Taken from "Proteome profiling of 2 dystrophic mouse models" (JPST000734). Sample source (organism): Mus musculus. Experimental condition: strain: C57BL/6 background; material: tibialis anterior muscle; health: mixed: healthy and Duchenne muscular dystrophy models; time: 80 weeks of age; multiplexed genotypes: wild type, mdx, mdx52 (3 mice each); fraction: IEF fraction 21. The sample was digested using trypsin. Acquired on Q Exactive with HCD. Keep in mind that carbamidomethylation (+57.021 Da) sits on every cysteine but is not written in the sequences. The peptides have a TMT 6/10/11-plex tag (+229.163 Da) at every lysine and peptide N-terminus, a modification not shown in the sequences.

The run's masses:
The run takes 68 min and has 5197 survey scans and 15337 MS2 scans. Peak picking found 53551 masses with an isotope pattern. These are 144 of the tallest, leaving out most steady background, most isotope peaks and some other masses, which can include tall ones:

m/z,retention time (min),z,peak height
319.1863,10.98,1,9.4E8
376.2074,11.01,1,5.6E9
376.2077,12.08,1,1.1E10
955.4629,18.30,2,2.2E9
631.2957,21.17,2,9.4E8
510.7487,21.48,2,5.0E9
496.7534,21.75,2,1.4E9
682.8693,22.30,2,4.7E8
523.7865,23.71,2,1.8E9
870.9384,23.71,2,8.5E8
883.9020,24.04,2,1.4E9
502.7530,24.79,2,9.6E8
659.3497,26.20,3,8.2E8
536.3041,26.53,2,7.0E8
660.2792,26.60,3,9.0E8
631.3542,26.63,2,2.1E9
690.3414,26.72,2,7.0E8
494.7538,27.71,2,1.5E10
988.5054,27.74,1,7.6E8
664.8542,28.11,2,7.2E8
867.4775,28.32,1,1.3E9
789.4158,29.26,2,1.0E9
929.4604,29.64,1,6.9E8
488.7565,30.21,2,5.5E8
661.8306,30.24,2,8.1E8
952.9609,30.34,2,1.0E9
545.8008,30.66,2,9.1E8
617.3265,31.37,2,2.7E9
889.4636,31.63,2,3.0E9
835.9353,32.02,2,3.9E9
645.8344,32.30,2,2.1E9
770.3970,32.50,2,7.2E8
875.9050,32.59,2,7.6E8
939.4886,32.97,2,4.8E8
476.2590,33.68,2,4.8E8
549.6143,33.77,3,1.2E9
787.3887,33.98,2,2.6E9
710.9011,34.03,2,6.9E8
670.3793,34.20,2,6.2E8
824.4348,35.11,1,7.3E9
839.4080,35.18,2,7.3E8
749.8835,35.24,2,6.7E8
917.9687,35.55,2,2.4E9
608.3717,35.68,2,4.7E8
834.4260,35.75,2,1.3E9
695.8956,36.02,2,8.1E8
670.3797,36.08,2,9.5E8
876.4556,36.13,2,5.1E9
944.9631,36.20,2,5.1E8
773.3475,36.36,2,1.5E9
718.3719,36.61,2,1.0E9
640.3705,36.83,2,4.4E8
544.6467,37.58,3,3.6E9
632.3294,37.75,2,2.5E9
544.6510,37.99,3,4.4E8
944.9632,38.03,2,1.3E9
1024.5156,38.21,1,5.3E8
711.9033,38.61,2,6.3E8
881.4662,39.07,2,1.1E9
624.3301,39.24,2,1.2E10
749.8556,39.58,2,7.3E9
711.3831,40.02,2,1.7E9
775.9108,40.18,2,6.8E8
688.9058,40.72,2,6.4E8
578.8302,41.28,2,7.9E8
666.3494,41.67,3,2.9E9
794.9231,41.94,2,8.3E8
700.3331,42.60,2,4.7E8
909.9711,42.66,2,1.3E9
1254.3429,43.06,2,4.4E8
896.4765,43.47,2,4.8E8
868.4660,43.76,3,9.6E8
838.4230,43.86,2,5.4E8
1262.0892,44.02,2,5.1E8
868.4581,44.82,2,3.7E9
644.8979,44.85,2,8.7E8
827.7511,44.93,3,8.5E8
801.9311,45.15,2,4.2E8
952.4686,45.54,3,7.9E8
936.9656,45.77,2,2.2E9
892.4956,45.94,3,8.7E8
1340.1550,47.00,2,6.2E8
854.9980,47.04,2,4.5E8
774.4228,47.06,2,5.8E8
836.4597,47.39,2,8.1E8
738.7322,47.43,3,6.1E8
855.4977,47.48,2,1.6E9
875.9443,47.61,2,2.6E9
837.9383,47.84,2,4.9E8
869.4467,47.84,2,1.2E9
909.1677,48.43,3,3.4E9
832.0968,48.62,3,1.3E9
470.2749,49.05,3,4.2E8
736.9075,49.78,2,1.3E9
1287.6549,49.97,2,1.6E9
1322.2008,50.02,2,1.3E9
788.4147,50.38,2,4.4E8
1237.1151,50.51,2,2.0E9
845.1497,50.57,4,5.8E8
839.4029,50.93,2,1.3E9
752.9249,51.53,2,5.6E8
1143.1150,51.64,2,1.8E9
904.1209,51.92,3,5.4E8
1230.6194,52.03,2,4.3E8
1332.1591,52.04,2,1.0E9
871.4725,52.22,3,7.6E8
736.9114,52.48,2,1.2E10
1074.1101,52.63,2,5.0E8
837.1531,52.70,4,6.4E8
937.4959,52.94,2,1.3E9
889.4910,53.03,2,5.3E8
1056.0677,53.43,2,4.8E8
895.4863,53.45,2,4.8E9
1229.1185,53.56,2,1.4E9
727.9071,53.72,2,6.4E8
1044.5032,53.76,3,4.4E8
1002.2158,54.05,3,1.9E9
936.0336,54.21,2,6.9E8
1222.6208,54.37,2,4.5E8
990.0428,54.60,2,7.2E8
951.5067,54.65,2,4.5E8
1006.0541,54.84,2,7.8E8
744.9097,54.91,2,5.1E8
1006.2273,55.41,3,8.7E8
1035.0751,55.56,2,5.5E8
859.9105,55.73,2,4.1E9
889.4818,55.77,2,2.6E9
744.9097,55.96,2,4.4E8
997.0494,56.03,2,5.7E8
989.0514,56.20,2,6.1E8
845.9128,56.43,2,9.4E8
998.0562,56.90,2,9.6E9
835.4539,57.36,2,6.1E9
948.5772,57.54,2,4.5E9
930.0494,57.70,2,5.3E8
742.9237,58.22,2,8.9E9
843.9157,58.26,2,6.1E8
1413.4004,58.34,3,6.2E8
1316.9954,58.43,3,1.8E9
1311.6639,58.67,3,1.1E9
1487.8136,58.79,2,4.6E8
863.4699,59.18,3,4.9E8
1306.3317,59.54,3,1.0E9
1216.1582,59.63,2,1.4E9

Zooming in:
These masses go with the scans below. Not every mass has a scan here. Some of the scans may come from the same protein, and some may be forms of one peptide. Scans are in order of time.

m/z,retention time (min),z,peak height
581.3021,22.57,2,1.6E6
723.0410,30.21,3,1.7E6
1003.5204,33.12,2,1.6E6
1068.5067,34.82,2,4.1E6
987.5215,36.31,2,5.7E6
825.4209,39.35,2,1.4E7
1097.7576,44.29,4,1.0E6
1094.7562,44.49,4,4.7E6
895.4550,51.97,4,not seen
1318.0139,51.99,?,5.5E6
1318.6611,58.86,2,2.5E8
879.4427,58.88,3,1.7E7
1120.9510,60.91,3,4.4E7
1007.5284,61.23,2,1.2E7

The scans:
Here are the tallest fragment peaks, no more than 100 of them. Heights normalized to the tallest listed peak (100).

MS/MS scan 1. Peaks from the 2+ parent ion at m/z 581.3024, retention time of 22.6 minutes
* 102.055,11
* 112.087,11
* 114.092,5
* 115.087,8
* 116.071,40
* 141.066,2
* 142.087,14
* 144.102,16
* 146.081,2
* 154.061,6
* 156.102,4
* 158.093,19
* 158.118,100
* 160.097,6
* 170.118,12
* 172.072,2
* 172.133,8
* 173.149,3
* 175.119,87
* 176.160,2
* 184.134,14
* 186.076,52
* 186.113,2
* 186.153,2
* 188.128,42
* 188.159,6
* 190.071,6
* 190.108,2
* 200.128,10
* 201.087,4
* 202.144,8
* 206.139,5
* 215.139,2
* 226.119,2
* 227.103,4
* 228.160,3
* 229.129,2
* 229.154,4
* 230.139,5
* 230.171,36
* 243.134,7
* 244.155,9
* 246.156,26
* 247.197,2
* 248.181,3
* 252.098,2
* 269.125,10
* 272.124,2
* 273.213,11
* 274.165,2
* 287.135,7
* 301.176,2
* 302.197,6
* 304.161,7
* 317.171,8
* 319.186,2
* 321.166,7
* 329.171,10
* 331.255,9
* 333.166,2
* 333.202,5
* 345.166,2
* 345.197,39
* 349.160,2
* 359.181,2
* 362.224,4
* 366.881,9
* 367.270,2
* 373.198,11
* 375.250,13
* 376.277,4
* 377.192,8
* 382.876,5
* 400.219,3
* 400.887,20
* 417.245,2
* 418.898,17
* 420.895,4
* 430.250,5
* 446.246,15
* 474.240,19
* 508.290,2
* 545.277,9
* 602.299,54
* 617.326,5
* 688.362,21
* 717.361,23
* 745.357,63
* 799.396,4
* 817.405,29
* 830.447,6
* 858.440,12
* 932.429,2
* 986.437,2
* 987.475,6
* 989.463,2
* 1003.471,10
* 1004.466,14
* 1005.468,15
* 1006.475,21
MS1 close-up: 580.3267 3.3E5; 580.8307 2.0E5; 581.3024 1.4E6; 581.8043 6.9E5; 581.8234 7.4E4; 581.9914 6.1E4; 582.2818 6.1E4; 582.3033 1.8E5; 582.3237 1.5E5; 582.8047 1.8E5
Hits:
- DEAGE[Methyl]IER (0.90)
Ion assignments: imm(E) 102.055 | imm(R-NH3) 112.087 | y1-NH3 158.093 | y1 175.119 | intact tag 230.171 | int(AGE[Methyl]) 272.124 | y2-NH3 287.135 | y2 304.161 | b1 345.197 | y3-NH3 400.219 | y3 417.245 | a2 446.246 | b2 474.240 | b3 545.277 | b4 602.299 | y5 617.326 | y6 688.362 | a5 717.361 | b5 745.357 | y7-H2O 799.396 | y7 817.405 | a6 830.447 | b6 858.440 | b7 987.475

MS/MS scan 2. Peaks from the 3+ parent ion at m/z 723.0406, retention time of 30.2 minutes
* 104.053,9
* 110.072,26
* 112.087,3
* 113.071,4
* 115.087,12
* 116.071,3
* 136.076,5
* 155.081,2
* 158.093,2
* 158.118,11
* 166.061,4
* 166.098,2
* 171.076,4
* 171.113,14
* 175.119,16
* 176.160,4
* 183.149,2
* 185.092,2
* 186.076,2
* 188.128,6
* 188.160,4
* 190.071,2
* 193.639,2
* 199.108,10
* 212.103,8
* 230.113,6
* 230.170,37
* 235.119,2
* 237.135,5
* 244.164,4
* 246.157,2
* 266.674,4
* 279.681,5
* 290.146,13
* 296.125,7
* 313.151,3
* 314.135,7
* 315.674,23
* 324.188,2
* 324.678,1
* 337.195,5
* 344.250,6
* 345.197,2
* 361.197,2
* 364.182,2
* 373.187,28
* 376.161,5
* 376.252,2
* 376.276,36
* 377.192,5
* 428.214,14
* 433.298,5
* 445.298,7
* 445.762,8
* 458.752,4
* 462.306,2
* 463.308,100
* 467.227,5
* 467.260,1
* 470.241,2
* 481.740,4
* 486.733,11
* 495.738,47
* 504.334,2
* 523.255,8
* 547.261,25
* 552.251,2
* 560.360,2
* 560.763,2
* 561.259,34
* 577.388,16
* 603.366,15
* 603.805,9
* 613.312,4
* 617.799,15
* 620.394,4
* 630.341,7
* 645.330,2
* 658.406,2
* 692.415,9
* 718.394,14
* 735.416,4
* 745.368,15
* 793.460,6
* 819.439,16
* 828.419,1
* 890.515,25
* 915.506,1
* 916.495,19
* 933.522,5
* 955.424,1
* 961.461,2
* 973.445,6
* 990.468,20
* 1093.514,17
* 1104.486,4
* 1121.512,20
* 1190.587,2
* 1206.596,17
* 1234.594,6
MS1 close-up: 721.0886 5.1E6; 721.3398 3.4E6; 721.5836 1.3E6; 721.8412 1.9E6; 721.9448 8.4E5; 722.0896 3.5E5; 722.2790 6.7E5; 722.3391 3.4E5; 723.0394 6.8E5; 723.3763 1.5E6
Hits: unidentified

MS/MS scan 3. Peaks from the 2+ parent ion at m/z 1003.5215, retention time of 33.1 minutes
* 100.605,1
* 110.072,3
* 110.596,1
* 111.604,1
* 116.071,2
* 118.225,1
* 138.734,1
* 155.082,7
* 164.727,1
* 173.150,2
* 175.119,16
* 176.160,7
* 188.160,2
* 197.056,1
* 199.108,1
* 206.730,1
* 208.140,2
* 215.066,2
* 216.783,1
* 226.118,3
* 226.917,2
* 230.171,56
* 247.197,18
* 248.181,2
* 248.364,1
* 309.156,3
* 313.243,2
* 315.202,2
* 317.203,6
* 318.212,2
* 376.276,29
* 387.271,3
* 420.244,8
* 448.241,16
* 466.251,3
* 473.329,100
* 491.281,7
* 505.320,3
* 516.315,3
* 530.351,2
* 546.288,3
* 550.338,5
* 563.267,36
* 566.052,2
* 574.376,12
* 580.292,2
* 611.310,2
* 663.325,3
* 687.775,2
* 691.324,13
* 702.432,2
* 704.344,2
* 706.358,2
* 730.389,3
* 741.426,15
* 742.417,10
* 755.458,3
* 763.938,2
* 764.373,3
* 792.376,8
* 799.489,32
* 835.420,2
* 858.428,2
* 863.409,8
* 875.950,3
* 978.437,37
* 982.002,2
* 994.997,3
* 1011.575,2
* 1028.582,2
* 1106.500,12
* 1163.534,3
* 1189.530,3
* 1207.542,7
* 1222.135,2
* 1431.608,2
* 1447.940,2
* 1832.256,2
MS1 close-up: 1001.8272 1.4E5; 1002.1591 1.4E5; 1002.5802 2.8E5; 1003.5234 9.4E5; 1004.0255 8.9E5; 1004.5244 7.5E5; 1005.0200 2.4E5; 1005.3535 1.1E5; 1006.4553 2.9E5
Hits:
- W[Dioxidation]DQTADQTPGATPK (0.90)
Ion assignments: int(PG) 155.082 | int(TP) 199.108 | int(PGA) 226.118 | intact tag 230.171 | y1 376.276 | a1 420.244 | b1 448.241 | y2 473.329 | b2 563.267 | y3 574.376 | a3 663.325 | b3 691.324 | y5 702.432 | a4 764.373 | b4 792.376 | y6 799.489 | a5 835.420 | b5 863.409 | b6 978.437 | precursor-NH3²⁺ 994.997 | y8-NH3 1011.575 | b7 1106.500 | b8-H2O 1189.530 | b8 1207.542

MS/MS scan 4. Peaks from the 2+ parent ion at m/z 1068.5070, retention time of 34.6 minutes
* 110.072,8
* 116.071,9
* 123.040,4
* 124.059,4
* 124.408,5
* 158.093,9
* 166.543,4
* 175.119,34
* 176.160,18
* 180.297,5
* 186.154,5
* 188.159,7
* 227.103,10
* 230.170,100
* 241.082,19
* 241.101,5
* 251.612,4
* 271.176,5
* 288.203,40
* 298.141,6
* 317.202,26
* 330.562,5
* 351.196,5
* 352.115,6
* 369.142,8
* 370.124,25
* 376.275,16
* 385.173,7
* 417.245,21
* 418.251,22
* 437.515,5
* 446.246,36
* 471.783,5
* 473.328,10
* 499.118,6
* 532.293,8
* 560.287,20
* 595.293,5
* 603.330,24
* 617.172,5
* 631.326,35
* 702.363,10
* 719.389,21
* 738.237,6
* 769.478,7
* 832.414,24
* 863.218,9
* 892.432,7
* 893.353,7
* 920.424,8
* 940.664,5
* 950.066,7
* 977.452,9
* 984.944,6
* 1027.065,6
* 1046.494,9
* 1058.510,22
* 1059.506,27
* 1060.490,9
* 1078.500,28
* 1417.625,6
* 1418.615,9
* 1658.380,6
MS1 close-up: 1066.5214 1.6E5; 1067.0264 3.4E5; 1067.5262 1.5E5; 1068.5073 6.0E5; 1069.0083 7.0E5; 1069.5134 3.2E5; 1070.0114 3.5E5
Hits:
- SEGGAAW[Dioxidation]GTPEASQEELR (0.90)
Ion assignments: y1-NH3 158.093 | y1 175.119 | int(PE) 227.103 | intact tag 230.170 | y2-NH3 271.176 | y2 288.203 | int(PEA) 298.141 | b1 317.202 | int(GTPE) 385.173 | y3 417.245 | a2 418.251 | b2 446.246 | a4 532.293 | b4 560.287 | a5 603.330 | b5 631.326 | b6 702.363 | y7 832.414 | a7 892.432 | b7 920.424 | b8 977.452 | y9 1058.510 | precursor-H2O²⁺ 1059.506 | b9-H2O 1060.490 | b9 1078.500 | y12-NH3 1417.625

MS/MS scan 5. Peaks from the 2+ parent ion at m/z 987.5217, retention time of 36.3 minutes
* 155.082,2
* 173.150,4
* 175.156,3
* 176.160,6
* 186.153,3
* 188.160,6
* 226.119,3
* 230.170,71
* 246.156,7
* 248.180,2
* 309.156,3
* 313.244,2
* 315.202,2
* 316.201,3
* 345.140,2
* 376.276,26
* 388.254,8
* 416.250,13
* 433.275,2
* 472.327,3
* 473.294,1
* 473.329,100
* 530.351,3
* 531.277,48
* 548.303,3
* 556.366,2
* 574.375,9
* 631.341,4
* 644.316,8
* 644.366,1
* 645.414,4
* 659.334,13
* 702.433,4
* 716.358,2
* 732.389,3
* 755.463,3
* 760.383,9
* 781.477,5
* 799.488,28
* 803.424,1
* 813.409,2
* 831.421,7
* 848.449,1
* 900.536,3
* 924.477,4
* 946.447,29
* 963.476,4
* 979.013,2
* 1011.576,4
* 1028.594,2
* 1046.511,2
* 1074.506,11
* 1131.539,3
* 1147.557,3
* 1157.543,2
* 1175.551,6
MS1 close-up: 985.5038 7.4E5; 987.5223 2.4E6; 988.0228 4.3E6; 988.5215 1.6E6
Against scan 3, the neutral mass is about 32.00 Da lighter. Shared peaks include that scan's y1, y2, y3, y5 and y6. Shifted by that mass: that scan's b1 to 416.250, b2 to 531.277, b3 to 659.334, b4 to 760.383, b5 to 831.421.
Hits:
- WDQTADQTPGATPK (0.99)
Ion assignments: int(PG) 155.082 | int(PGA) 226.119 | intact tag 230.170 | int(DQT) 345.140 | y1 376.276 | a1 388.254 | b1 416.250 | y2 473.329 | b2 531.277 | y3-H2O 556.366 | y3 574.375 | a3 631.341 | y4 645.414 | b3 659.334 | y5 702.433 | a4 732.389 | b4 760.383 | y6-H2O 781.477 | y6 799.488 | a5 803.424 | b5-H2O 813.409 | b5 831.421 | y7 900.536 | b6 946.447 | precursor-NH3²⁺ 979.013 | y8-NH3 1011.576 | y8 1028.594 | a7 1046.511 | b7 1074.506 | a8 1147.557 | b8-H2O 1157.543 | b8 1175.551

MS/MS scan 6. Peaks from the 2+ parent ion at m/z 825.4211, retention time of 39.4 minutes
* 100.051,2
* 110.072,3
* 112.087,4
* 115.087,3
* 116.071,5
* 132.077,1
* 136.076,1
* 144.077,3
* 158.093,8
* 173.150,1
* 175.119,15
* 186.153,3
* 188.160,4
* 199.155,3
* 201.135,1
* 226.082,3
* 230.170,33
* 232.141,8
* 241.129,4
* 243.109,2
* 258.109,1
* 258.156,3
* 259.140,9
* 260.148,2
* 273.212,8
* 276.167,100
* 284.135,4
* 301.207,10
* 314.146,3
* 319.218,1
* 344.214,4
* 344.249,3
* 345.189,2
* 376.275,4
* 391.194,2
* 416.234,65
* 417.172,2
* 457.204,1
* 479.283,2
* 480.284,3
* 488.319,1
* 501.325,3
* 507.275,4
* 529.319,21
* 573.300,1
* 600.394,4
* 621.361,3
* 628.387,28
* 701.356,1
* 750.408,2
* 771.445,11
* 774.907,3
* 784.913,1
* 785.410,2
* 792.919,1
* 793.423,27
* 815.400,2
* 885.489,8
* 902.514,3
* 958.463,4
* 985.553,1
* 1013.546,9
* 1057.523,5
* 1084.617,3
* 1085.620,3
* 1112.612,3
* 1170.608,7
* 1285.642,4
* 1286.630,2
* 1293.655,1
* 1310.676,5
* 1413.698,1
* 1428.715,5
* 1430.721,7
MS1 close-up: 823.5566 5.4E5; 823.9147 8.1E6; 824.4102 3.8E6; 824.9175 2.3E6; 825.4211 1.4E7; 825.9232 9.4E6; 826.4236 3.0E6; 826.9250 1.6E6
Hits:
- ADIVE[Methyl]NQVM[Oxidation]DTR (0.90)
Ion assignments: imm(R-NH3) 112.087 | y1-NH3 158.093 | y1 175.119 | intact tag 230.170 | int(NQ) 243.109 | int(E[Methyl]N) 258.109 | y2-H2O 258.156 | y2-NH3 259.140 | a1 273.212 | y2 276.167 | b1 301.207 | y3 391.194 | b2 416.234 | a3 501.325 | b3 529.319 | y5-CH4SO 573.300 | a4 600.394 | b4 628.387 | y6-CH4SO 701.356 | b5 771.445 | precursor-CH4SO²⁺ 793.423 | y7-CH4SO 815.400 | b6 885.489 | y8-CH4SO 958.463 | a7 985.553 | b7 1013.546 | y9-CH4SO 1057.523 | a8 1084.617 | a8 iso1 1085.620 | b8 1112.612 | y10-CH4SO 1170.608 | y11-CH4SO 1285.642 | b10-CH4SO 1310.676

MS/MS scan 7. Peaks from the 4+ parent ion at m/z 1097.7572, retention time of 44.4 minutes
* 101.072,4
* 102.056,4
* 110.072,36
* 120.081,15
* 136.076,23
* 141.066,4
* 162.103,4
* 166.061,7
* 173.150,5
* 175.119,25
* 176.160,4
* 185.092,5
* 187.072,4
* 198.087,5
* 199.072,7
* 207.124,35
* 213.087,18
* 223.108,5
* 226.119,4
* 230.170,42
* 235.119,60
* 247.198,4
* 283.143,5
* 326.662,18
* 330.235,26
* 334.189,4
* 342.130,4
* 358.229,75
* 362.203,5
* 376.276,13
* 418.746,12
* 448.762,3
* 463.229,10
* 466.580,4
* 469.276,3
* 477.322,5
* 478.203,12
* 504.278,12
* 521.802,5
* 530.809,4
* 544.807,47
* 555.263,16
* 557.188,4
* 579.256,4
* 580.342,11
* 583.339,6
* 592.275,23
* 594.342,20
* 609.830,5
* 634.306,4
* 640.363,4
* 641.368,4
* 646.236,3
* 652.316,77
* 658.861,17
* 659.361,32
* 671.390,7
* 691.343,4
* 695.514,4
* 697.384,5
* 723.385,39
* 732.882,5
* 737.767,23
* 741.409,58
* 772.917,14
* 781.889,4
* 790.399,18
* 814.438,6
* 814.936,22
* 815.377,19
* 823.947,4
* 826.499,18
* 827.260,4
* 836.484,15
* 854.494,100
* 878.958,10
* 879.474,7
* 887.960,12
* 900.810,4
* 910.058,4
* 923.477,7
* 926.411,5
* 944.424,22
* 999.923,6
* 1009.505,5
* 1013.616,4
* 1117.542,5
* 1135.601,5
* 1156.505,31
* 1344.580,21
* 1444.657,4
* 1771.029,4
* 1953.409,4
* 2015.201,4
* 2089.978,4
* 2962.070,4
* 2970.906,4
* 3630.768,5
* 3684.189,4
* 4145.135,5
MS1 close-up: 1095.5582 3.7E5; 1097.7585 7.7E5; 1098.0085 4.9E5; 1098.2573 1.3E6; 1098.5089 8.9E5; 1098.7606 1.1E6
Hits: no confident match

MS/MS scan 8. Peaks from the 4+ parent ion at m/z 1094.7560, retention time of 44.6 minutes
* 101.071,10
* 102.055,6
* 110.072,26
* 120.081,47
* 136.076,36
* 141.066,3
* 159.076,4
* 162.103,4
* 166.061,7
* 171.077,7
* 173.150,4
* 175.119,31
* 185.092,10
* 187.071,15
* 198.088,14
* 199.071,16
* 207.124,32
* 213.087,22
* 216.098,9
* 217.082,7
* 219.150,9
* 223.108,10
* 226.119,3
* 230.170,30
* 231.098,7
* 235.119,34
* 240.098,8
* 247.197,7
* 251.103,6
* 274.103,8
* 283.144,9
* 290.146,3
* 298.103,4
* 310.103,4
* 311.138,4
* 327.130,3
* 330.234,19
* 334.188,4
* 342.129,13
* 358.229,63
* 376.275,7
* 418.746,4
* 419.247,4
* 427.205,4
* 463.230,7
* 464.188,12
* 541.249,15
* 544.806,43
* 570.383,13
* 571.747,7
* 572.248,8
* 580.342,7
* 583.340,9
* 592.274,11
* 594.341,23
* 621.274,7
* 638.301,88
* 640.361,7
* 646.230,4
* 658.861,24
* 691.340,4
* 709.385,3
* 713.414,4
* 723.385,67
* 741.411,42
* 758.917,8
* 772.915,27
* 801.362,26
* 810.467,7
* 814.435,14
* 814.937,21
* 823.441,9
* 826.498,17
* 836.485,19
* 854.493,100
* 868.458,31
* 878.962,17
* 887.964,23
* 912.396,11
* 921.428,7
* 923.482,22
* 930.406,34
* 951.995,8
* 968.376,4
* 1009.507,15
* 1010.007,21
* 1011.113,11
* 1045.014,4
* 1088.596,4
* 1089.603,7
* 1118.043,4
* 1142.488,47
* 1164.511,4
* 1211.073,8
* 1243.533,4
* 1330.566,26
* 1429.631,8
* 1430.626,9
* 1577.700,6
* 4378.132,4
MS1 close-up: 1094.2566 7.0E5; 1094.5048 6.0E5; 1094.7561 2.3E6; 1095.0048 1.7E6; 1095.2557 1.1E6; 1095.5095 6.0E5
Hits:
- QPQGTIPHVEEVTEAGDSEGEQSYFVSTPDEYPGGHDR isolated at M+2 (0.98)
Ion assignments: imm(Q) 101.071 | imm(E) 102.055 | imm(H) 110.072 | imm(F) 120.081 | imm(Y) 136.076 | int(GT-H2O) 141.066 | int(GT) 159.076 | y1 175.119 | int(PD-CO) 185.092 | int(EG) 187.071 | int(QS-H2O) 198.088 | int(SE-H2O) 199.071 | int(PH-CO) 207.124 | int(PD) 213.087 | int(QS) 216.098 | int(SE) 217.082 | int(SY-CO) 223.108 | int(PQ) 226.119 | intact tag 230.170 | int(TE) 231.098 | int(PH) 235.119 | int(SY) 251.103 | int(SEG) 274.103 | y2 290.146 | y6-NH3²⁺ 311.138 | a1 330.234 | int(PHV) 334.188 | int(PDE) 342.129 | b1 358.229 | y3 427.205 | int(PHVE) 463.230 | int(PGGHD) 464.188 | y5 541.249 | b8²⁺ 544.806 | y10²⁺ 571.747 | y10²⁺ iso1 572.248 | b3 583.340 | int(PHVEE) 592.274 | b9²⁺ 594.341 | y6-NH3 621.274 | y6 638.301 | b4 640.361 | b10²⁺ 658.861 | int(PHVEEV) 691.340 | a5 713.414 | b11²⁺ 723.385 | b5 741.411 | b12²⁺ 772.915 | y7 801.362 | b13-H2O²⁺ 814.435 | b13-H2O²⁺ iso1 814.937 | b13²⁺ 823.441 | a6 826.498 | b6-H2O 836.485 | b6 854.493 | b14-H2O²⁺ 878.962 | b14²⁺ 887.964 | y8-H2O 912.396 | b15²⁺ 923.482 | y8 930.406 | b16²⁺ 951.995 | b17²⁺ 1009.507 | b17²⁺ iso1 1010.007 | b8 1088.596 | b8 iso1 1089.603 | y10 1142.488 | y11 1243.533 | y12 1330.566 | y13 1429.631 | y13 iso1 1430.626

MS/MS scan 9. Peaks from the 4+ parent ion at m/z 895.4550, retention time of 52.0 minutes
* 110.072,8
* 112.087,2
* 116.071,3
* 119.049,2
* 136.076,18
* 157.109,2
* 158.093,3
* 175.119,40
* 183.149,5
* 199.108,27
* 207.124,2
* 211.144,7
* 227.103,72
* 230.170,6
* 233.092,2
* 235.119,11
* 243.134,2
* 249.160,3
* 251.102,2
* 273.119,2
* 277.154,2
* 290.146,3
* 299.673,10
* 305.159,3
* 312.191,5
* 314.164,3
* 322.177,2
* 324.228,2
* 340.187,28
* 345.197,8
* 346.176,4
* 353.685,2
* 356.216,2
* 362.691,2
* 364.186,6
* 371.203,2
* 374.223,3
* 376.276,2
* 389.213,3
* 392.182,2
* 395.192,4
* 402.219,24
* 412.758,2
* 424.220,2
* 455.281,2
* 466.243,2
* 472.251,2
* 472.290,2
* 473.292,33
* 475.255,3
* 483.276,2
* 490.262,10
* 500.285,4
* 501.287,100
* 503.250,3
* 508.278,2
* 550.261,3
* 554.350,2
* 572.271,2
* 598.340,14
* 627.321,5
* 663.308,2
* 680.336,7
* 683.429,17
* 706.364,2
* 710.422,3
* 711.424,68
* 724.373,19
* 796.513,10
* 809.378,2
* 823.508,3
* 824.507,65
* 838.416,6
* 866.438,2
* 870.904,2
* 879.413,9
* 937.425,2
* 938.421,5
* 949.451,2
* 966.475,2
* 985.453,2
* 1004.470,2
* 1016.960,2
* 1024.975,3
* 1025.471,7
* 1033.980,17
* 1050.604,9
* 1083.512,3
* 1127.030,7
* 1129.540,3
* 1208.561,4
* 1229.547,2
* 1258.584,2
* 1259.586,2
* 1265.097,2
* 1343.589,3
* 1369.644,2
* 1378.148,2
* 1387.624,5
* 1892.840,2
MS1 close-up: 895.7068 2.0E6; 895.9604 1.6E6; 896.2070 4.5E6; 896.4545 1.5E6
Hits:
- N[Deamidated]GVPLLPELYSVPPDRVDEEYQNPHTVDR (0.99)
Ion assignments: imm(H) 110.072 | imm(R-NH3) 112.087 | imm(Y) 136.076 | y1-H2O 157.109 | y1-NH3 158.093 | y1 175.119 | int(PL-CO) 183.149 | int(PE-CO) 199.108 | int(PH-CO) 207.124 | int(PL) 211.144 | int(PE) 227.103 | intact tag 230.170 | int(YS-H2O) 233.092 | int(PH) 235.119 | int(EL) 243.134 | int(LY-CO) 249.160 | int(YS) 251.102 | y2-NH3 273.119 | int(LY) 277.154 | y2 290.146 | y5-H2O²⁺ 305.159 | y5²⁺ 314.164 | int(LPE-H2O) 322.177 | int(PLL) 324.228 | int(LPE) 340.187 | b1 345.197 | int(LYS-H2O) 346.176 | y6-H2O²⁺ 353.685 | y6²⁺ 362.691 | int(LYS) 364.186 | y3-H2O 371.203 | a2 374.223 | y3 389.213 | b2 402.219 | int(PPDR) 466.243 | y4-H2O 472.251 | a3 473.292 | b3-H2O 483.276 | y4 490.262 | b3 501.287 | int(PELY) 503.250 | int(PHTVD) 550.261 | b4 598.340 | y5 627.321 | int(PPDRVD) 680.336 | a5 683.429 | y6-H2O 706.364 | b5 711.424 | y6 724.373 | a6 796.513 | b6 824.507 | y7 838.416 | y14-NH3²⁺ 870.904 | y14²⁺ 879.413 | y8-NH3 949.451 | y8 966.475 | y16²⁺ 985.453 | y17-H2O²⁺ 1024.975 | y17-NH3²⁺ 1025.471 | y17²⁺ 1033.980 | b8 1050.604 | y18²⁺ 1083.512 | y19²⁺ 1127.030 | y9 1129.540 | y20²⁺ 1208.561 | y10 1258.584 | y10 iso1 1259.586 | y21²⁺ 1265.097 | y23-NH3²⁺ 1369.644 | y23²⁺ 1378.148 | y11 1387.624

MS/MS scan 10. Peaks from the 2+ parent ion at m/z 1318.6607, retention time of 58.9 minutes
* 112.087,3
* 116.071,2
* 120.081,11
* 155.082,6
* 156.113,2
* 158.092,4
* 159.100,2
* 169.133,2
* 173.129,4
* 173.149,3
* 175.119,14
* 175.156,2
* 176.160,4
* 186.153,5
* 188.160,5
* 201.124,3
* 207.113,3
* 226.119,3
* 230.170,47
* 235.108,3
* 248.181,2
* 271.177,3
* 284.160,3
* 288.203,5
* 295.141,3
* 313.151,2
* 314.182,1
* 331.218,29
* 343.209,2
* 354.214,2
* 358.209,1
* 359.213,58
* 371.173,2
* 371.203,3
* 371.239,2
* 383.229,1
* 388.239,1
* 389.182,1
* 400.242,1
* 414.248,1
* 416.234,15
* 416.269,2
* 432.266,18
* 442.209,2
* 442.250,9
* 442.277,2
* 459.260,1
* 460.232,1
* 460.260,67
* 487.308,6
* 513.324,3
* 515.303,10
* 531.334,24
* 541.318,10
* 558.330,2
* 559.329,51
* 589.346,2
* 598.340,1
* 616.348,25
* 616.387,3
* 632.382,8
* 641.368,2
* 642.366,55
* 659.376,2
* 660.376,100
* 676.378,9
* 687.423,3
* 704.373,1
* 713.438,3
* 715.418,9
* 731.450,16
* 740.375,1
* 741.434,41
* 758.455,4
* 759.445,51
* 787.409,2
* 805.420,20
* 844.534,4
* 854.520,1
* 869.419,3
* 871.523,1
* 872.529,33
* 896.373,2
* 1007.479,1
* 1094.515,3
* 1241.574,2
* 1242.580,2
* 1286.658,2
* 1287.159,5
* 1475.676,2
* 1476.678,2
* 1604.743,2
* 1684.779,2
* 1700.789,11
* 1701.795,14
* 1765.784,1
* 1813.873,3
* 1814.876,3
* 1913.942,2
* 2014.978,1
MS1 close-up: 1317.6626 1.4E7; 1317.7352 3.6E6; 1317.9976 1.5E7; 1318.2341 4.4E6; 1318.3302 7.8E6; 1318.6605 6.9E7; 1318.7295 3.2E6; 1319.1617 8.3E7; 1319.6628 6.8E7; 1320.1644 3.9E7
Hits:
- ETVTVLPGASFFSSDESFAM[Oxidation]IR (0.90)
Ion assignments: imm(R-NH3) 112.087 | imm(F) 120.081 | int(PG) 155.082 | y1-NH3 158.092 | int(TV-CO) 173.129 | y1 175.119 | int(TV) 201.124 | int(SF-CO) 207.113 | int(PGA) 226.119 | intact tag 230.170 | int(SF) 235.108 | y2-NH3 271.177 | y2 288.203 | int(PGAS) 313.151 | a1 331.218 | b1 359.213 | y3-CH4SO 371.239 | a2 432.266 | b2-H2O 442.250 | y4-CH4SO 442.277 | b2 460.260 | a3 531.334 | b3-H2O 541.318 | b3 559.329 | y5-CH4SO 589.346 | a4 632.382 | b4-H2O 642.366 | b4 660.376 | y6-CH4SO 676.378 | a5 731.450 | y6 740.375 | b5-H2O 741.434 | b5 759.445 | y7-CH4SO 805.420 | a6 844.534 | b6-H2O 854.520 | y7 869.419 | b6 872.529 | y9-CH4SO 1007.479 | y10-CH4SO 1094.515 | y11-CH4SO 1241.574 | y11-CH4SO iso1 1242.580 | precursor-CH4SO²⁺ 1286.658 | precursor-CH4SO²⁺ iso1 1287.159 | y13-CH4SO 1475.676 | y13-CH4SO iso1 1476.678 | y16-CH4SO 1700.789 | y16-CH4SO iso1 1701.795 | y17-CH4SO 1813.873 | y17-CH4SO iso1 1814.876

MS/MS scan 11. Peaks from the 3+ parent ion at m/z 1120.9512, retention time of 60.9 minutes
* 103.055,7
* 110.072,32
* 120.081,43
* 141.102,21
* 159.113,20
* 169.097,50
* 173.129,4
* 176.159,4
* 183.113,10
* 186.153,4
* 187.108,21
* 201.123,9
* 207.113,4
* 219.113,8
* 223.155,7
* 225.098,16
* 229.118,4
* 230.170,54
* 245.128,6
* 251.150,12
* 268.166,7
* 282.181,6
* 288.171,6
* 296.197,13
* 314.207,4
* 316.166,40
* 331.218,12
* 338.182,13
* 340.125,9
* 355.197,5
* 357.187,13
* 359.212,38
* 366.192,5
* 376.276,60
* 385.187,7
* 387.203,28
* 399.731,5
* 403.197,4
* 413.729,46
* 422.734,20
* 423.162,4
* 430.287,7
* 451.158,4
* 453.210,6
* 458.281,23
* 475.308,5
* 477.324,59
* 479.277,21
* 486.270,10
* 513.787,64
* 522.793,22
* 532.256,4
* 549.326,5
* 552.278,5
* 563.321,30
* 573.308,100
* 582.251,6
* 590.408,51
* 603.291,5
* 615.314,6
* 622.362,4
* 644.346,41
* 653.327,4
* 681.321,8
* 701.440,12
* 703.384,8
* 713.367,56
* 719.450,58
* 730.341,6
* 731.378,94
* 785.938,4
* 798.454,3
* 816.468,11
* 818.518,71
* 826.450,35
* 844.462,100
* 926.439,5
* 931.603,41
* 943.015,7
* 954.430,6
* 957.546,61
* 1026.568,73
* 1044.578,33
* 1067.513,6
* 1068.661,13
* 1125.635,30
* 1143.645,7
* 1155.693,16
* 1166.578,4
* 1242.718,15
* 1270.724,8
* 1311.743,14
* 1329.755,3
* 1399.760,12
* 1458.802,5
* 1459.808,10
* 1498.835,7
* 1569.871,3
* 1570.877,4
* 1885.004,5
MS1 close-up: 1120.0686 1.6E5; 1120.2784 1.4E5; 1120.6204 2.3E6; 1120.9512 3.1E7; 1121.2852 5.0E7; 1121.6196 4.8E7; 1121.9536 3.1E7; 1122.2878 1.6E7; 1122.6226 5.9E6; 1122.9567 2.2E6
Hits:
- EVDASLLSVVSFPAFAVEDSHLVELTK (0.99)
Ion assignments: imm(H) 110.072 | imm(F) 120.081 | int(PA-CO) 141.102 | int(SV-CO) 159.113 | int(PA) 169.097 | int(SL-CO) 173.129 | int(SL-H2O) 183.113 | int(SV) 187.108 | int(SL) 201.123 | int(AF) 219.113 | int(HL-CO) 223.155 | int(SH) 225.098 | int(VE) 229.118 | intact tag 230.170 | int(FP) 245.128 | int(HL) 251.150 | int(SLL-H2O) 296.197 | int(SLL) 314.207 | int(FPA) 316.166 | a1 331.218 | int(SHL) 338.182 | int(DSH) 340.125 | b1 359.212 | y1 376.276 | int(PAFA) 387.203 | int(SFPA) 403.197 | a2 430.287 | int(DSHL) 453.210 | b2 458.281 | y2 477.324 | int(PAFAV) 486.270 | b3 573.308 | y3 590.408 | int(PAFAVE) 615.314 | b4 644.346 | y4-H2O 701.440 | a5 703.384 | b5-H2O 713.367 | y4 719.450 | b5 731.378 | a6 816.468 | y5 818.518 | b6-H2O 826.450 | b6 844.462 | y6 931.603 | y15²⁺ 943.015 | b7 957.546 | b8-H2O 1026.568 | b8 1044.578 | y7 1068.661 | b9-H2O 1125.635 | b9 1143.645 | y8 1155.693 | b10 1242.718 | y9 1270.724 | b11-H2O 1311.743 | b11 1329.755 | y10 1399.760 | b12-H2O 1458.802 | y11 1498.835 | y12 1569.871 | y12 iso1 1570.877

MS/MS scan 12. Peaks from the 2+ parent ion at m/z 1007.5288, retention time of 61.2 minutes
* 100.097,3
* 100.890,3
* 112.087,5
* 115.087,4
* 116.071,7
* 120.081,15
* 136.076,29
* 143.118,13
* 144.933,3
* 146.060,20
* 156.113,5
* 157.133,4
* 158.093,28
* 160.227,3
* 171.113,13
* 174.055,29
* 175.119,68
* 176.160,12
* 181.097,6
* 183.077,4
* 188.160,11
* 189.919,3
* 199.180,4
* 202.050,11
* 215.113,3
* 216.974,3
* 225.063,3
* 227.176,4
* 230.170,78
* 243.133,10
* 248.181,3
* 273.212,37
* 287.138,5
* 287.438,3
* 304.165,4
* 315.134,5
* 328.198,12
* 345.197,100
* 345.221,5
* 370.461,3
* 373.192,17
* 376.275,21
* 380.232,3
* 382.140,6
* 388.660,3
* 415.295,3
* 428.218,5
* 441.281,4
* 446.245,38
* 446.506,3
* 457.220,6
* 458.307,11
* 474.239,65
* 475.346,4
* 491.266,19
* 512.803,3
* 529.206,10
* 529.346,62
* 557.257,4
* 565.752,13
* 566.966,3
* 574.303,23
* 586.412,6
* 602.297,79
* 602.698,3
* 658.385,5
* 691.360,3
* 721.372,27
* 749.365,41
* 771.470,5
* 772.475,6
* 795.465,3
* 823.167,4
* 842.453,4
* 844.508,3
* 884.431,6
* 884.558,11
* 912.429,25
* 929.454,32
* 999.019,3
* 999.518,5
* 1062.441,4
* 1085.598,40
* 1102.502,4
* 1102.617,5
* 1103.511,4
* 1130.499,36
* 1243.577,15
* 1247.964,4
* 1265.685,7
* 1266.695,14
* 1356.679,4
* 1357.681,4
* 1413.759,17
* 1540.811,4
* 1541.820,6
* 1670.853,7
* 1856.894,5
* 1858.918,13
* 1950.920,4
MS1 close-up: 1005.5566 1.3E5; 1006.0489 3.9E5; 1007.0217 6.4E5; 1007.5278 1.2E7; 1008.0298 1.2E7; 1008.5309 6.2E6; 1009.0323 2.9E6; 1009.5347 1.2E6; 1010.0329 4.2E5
Hits:
- DEQFYW[Dioxidation]IIEALGIR (0.90)
Ion assignments: imm(R-NH3) 112.087 | imm(F) 120.081 | imm(Y) 136.076 | int(LG-CO) 143.118 | y1-NH3 158.093 | int(LG) 171.113 | y1 175.119 | int(II-CO) 199.180 | int(II) 227.176 | intact tag 230.170 | int(IE) 243.133 | y3-NH3 328.198 | b1 345.197 | y3 345.221 | int(YW[Dioxidation]) 382.140 | y4-NH3 441.281 | a2 446.245 | y4 458.307 | b2 474.239 | int(FYW[Dioxidation]) 529.206 | y5 529.346 | a3 574.303 | b3 602.297 | y6 658.385 | a4 721.372 | b4 749.365 | y7 771.470 | a5 884.431 | y8 884.558 | b5 912.429 | precursor-NH3²⁺ 999.019 | precursor-NH3²⁺ iso1 999.518 | y9-NH3 1085.598 | a6 1102.502 | y9 1102.617 | a6 iso1 1103.511 | b6 1130.499 | b7 1243.577 | y10 1265.685 | b8 1356.679 | b8 iso1 1357.681 | y12 1540.811 | y12 iso1 1541.820

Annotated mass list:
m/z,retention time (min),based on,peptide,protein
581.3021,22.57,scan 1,DEAGE[Methyl]IER,Synm
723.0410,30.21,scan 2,not assigned,-
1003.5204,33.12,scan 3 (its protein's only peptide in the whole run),W[Dioxidation]DQTADQTPGATPK,Sf3b1 (rests on one peptide)
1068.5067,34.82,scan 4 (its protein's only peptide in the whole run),SEGGAAW[Dioxidation]GTPEASQEELR,Speg (rests on one peptide)
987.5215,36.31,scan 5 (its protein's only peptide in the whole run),WDQTADQTPGATPK,Sf3b1 (rests on one peptide)
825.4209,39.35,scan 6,ADIVE[Methyl]NQVM[Oxidation]DTR,Gstm1
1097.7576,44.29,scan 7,not assigned,-
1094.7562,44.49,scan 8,QPQGTIPHVEEVTEAGDSEGEQSYFVSTPDEYPGGHDR isolated at M+2,Synm
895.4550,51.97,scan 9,N[Deamidated]GVPLLPELYSVPPDRVDEEYQNPHTVDR,Phka1
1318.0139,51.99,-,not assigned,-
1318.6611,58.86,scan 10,ETVTVLPGASFFSSDESFAM[Oxidation]IR,Oxct1
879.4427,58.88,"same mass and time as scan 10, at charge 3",ETVTVLPGASFFSSDESFAM[Oxidation]IR,Oxct1
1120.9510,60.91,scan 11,EVDASLLSVVSFPAFAVEDSHLVELTK,Phka1
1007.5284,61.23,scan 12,DEQFYW[Dioxidation]IIEALGIR,Eprs1

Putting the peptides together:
- Scans 1 and 8: 2 peptides of Synemin (Synm, Q70IV5). These scans cover residues 807-844 and 1022-1029 of its 1561 residues.
- Scans 9 and 11: 2 peptides of Phosphorylase b kinase regulatory subunit alpha, skeletal muscle isoform (Phka1, P18826). These scans cover residues 254-280 and 364-392 of its 1241 residues.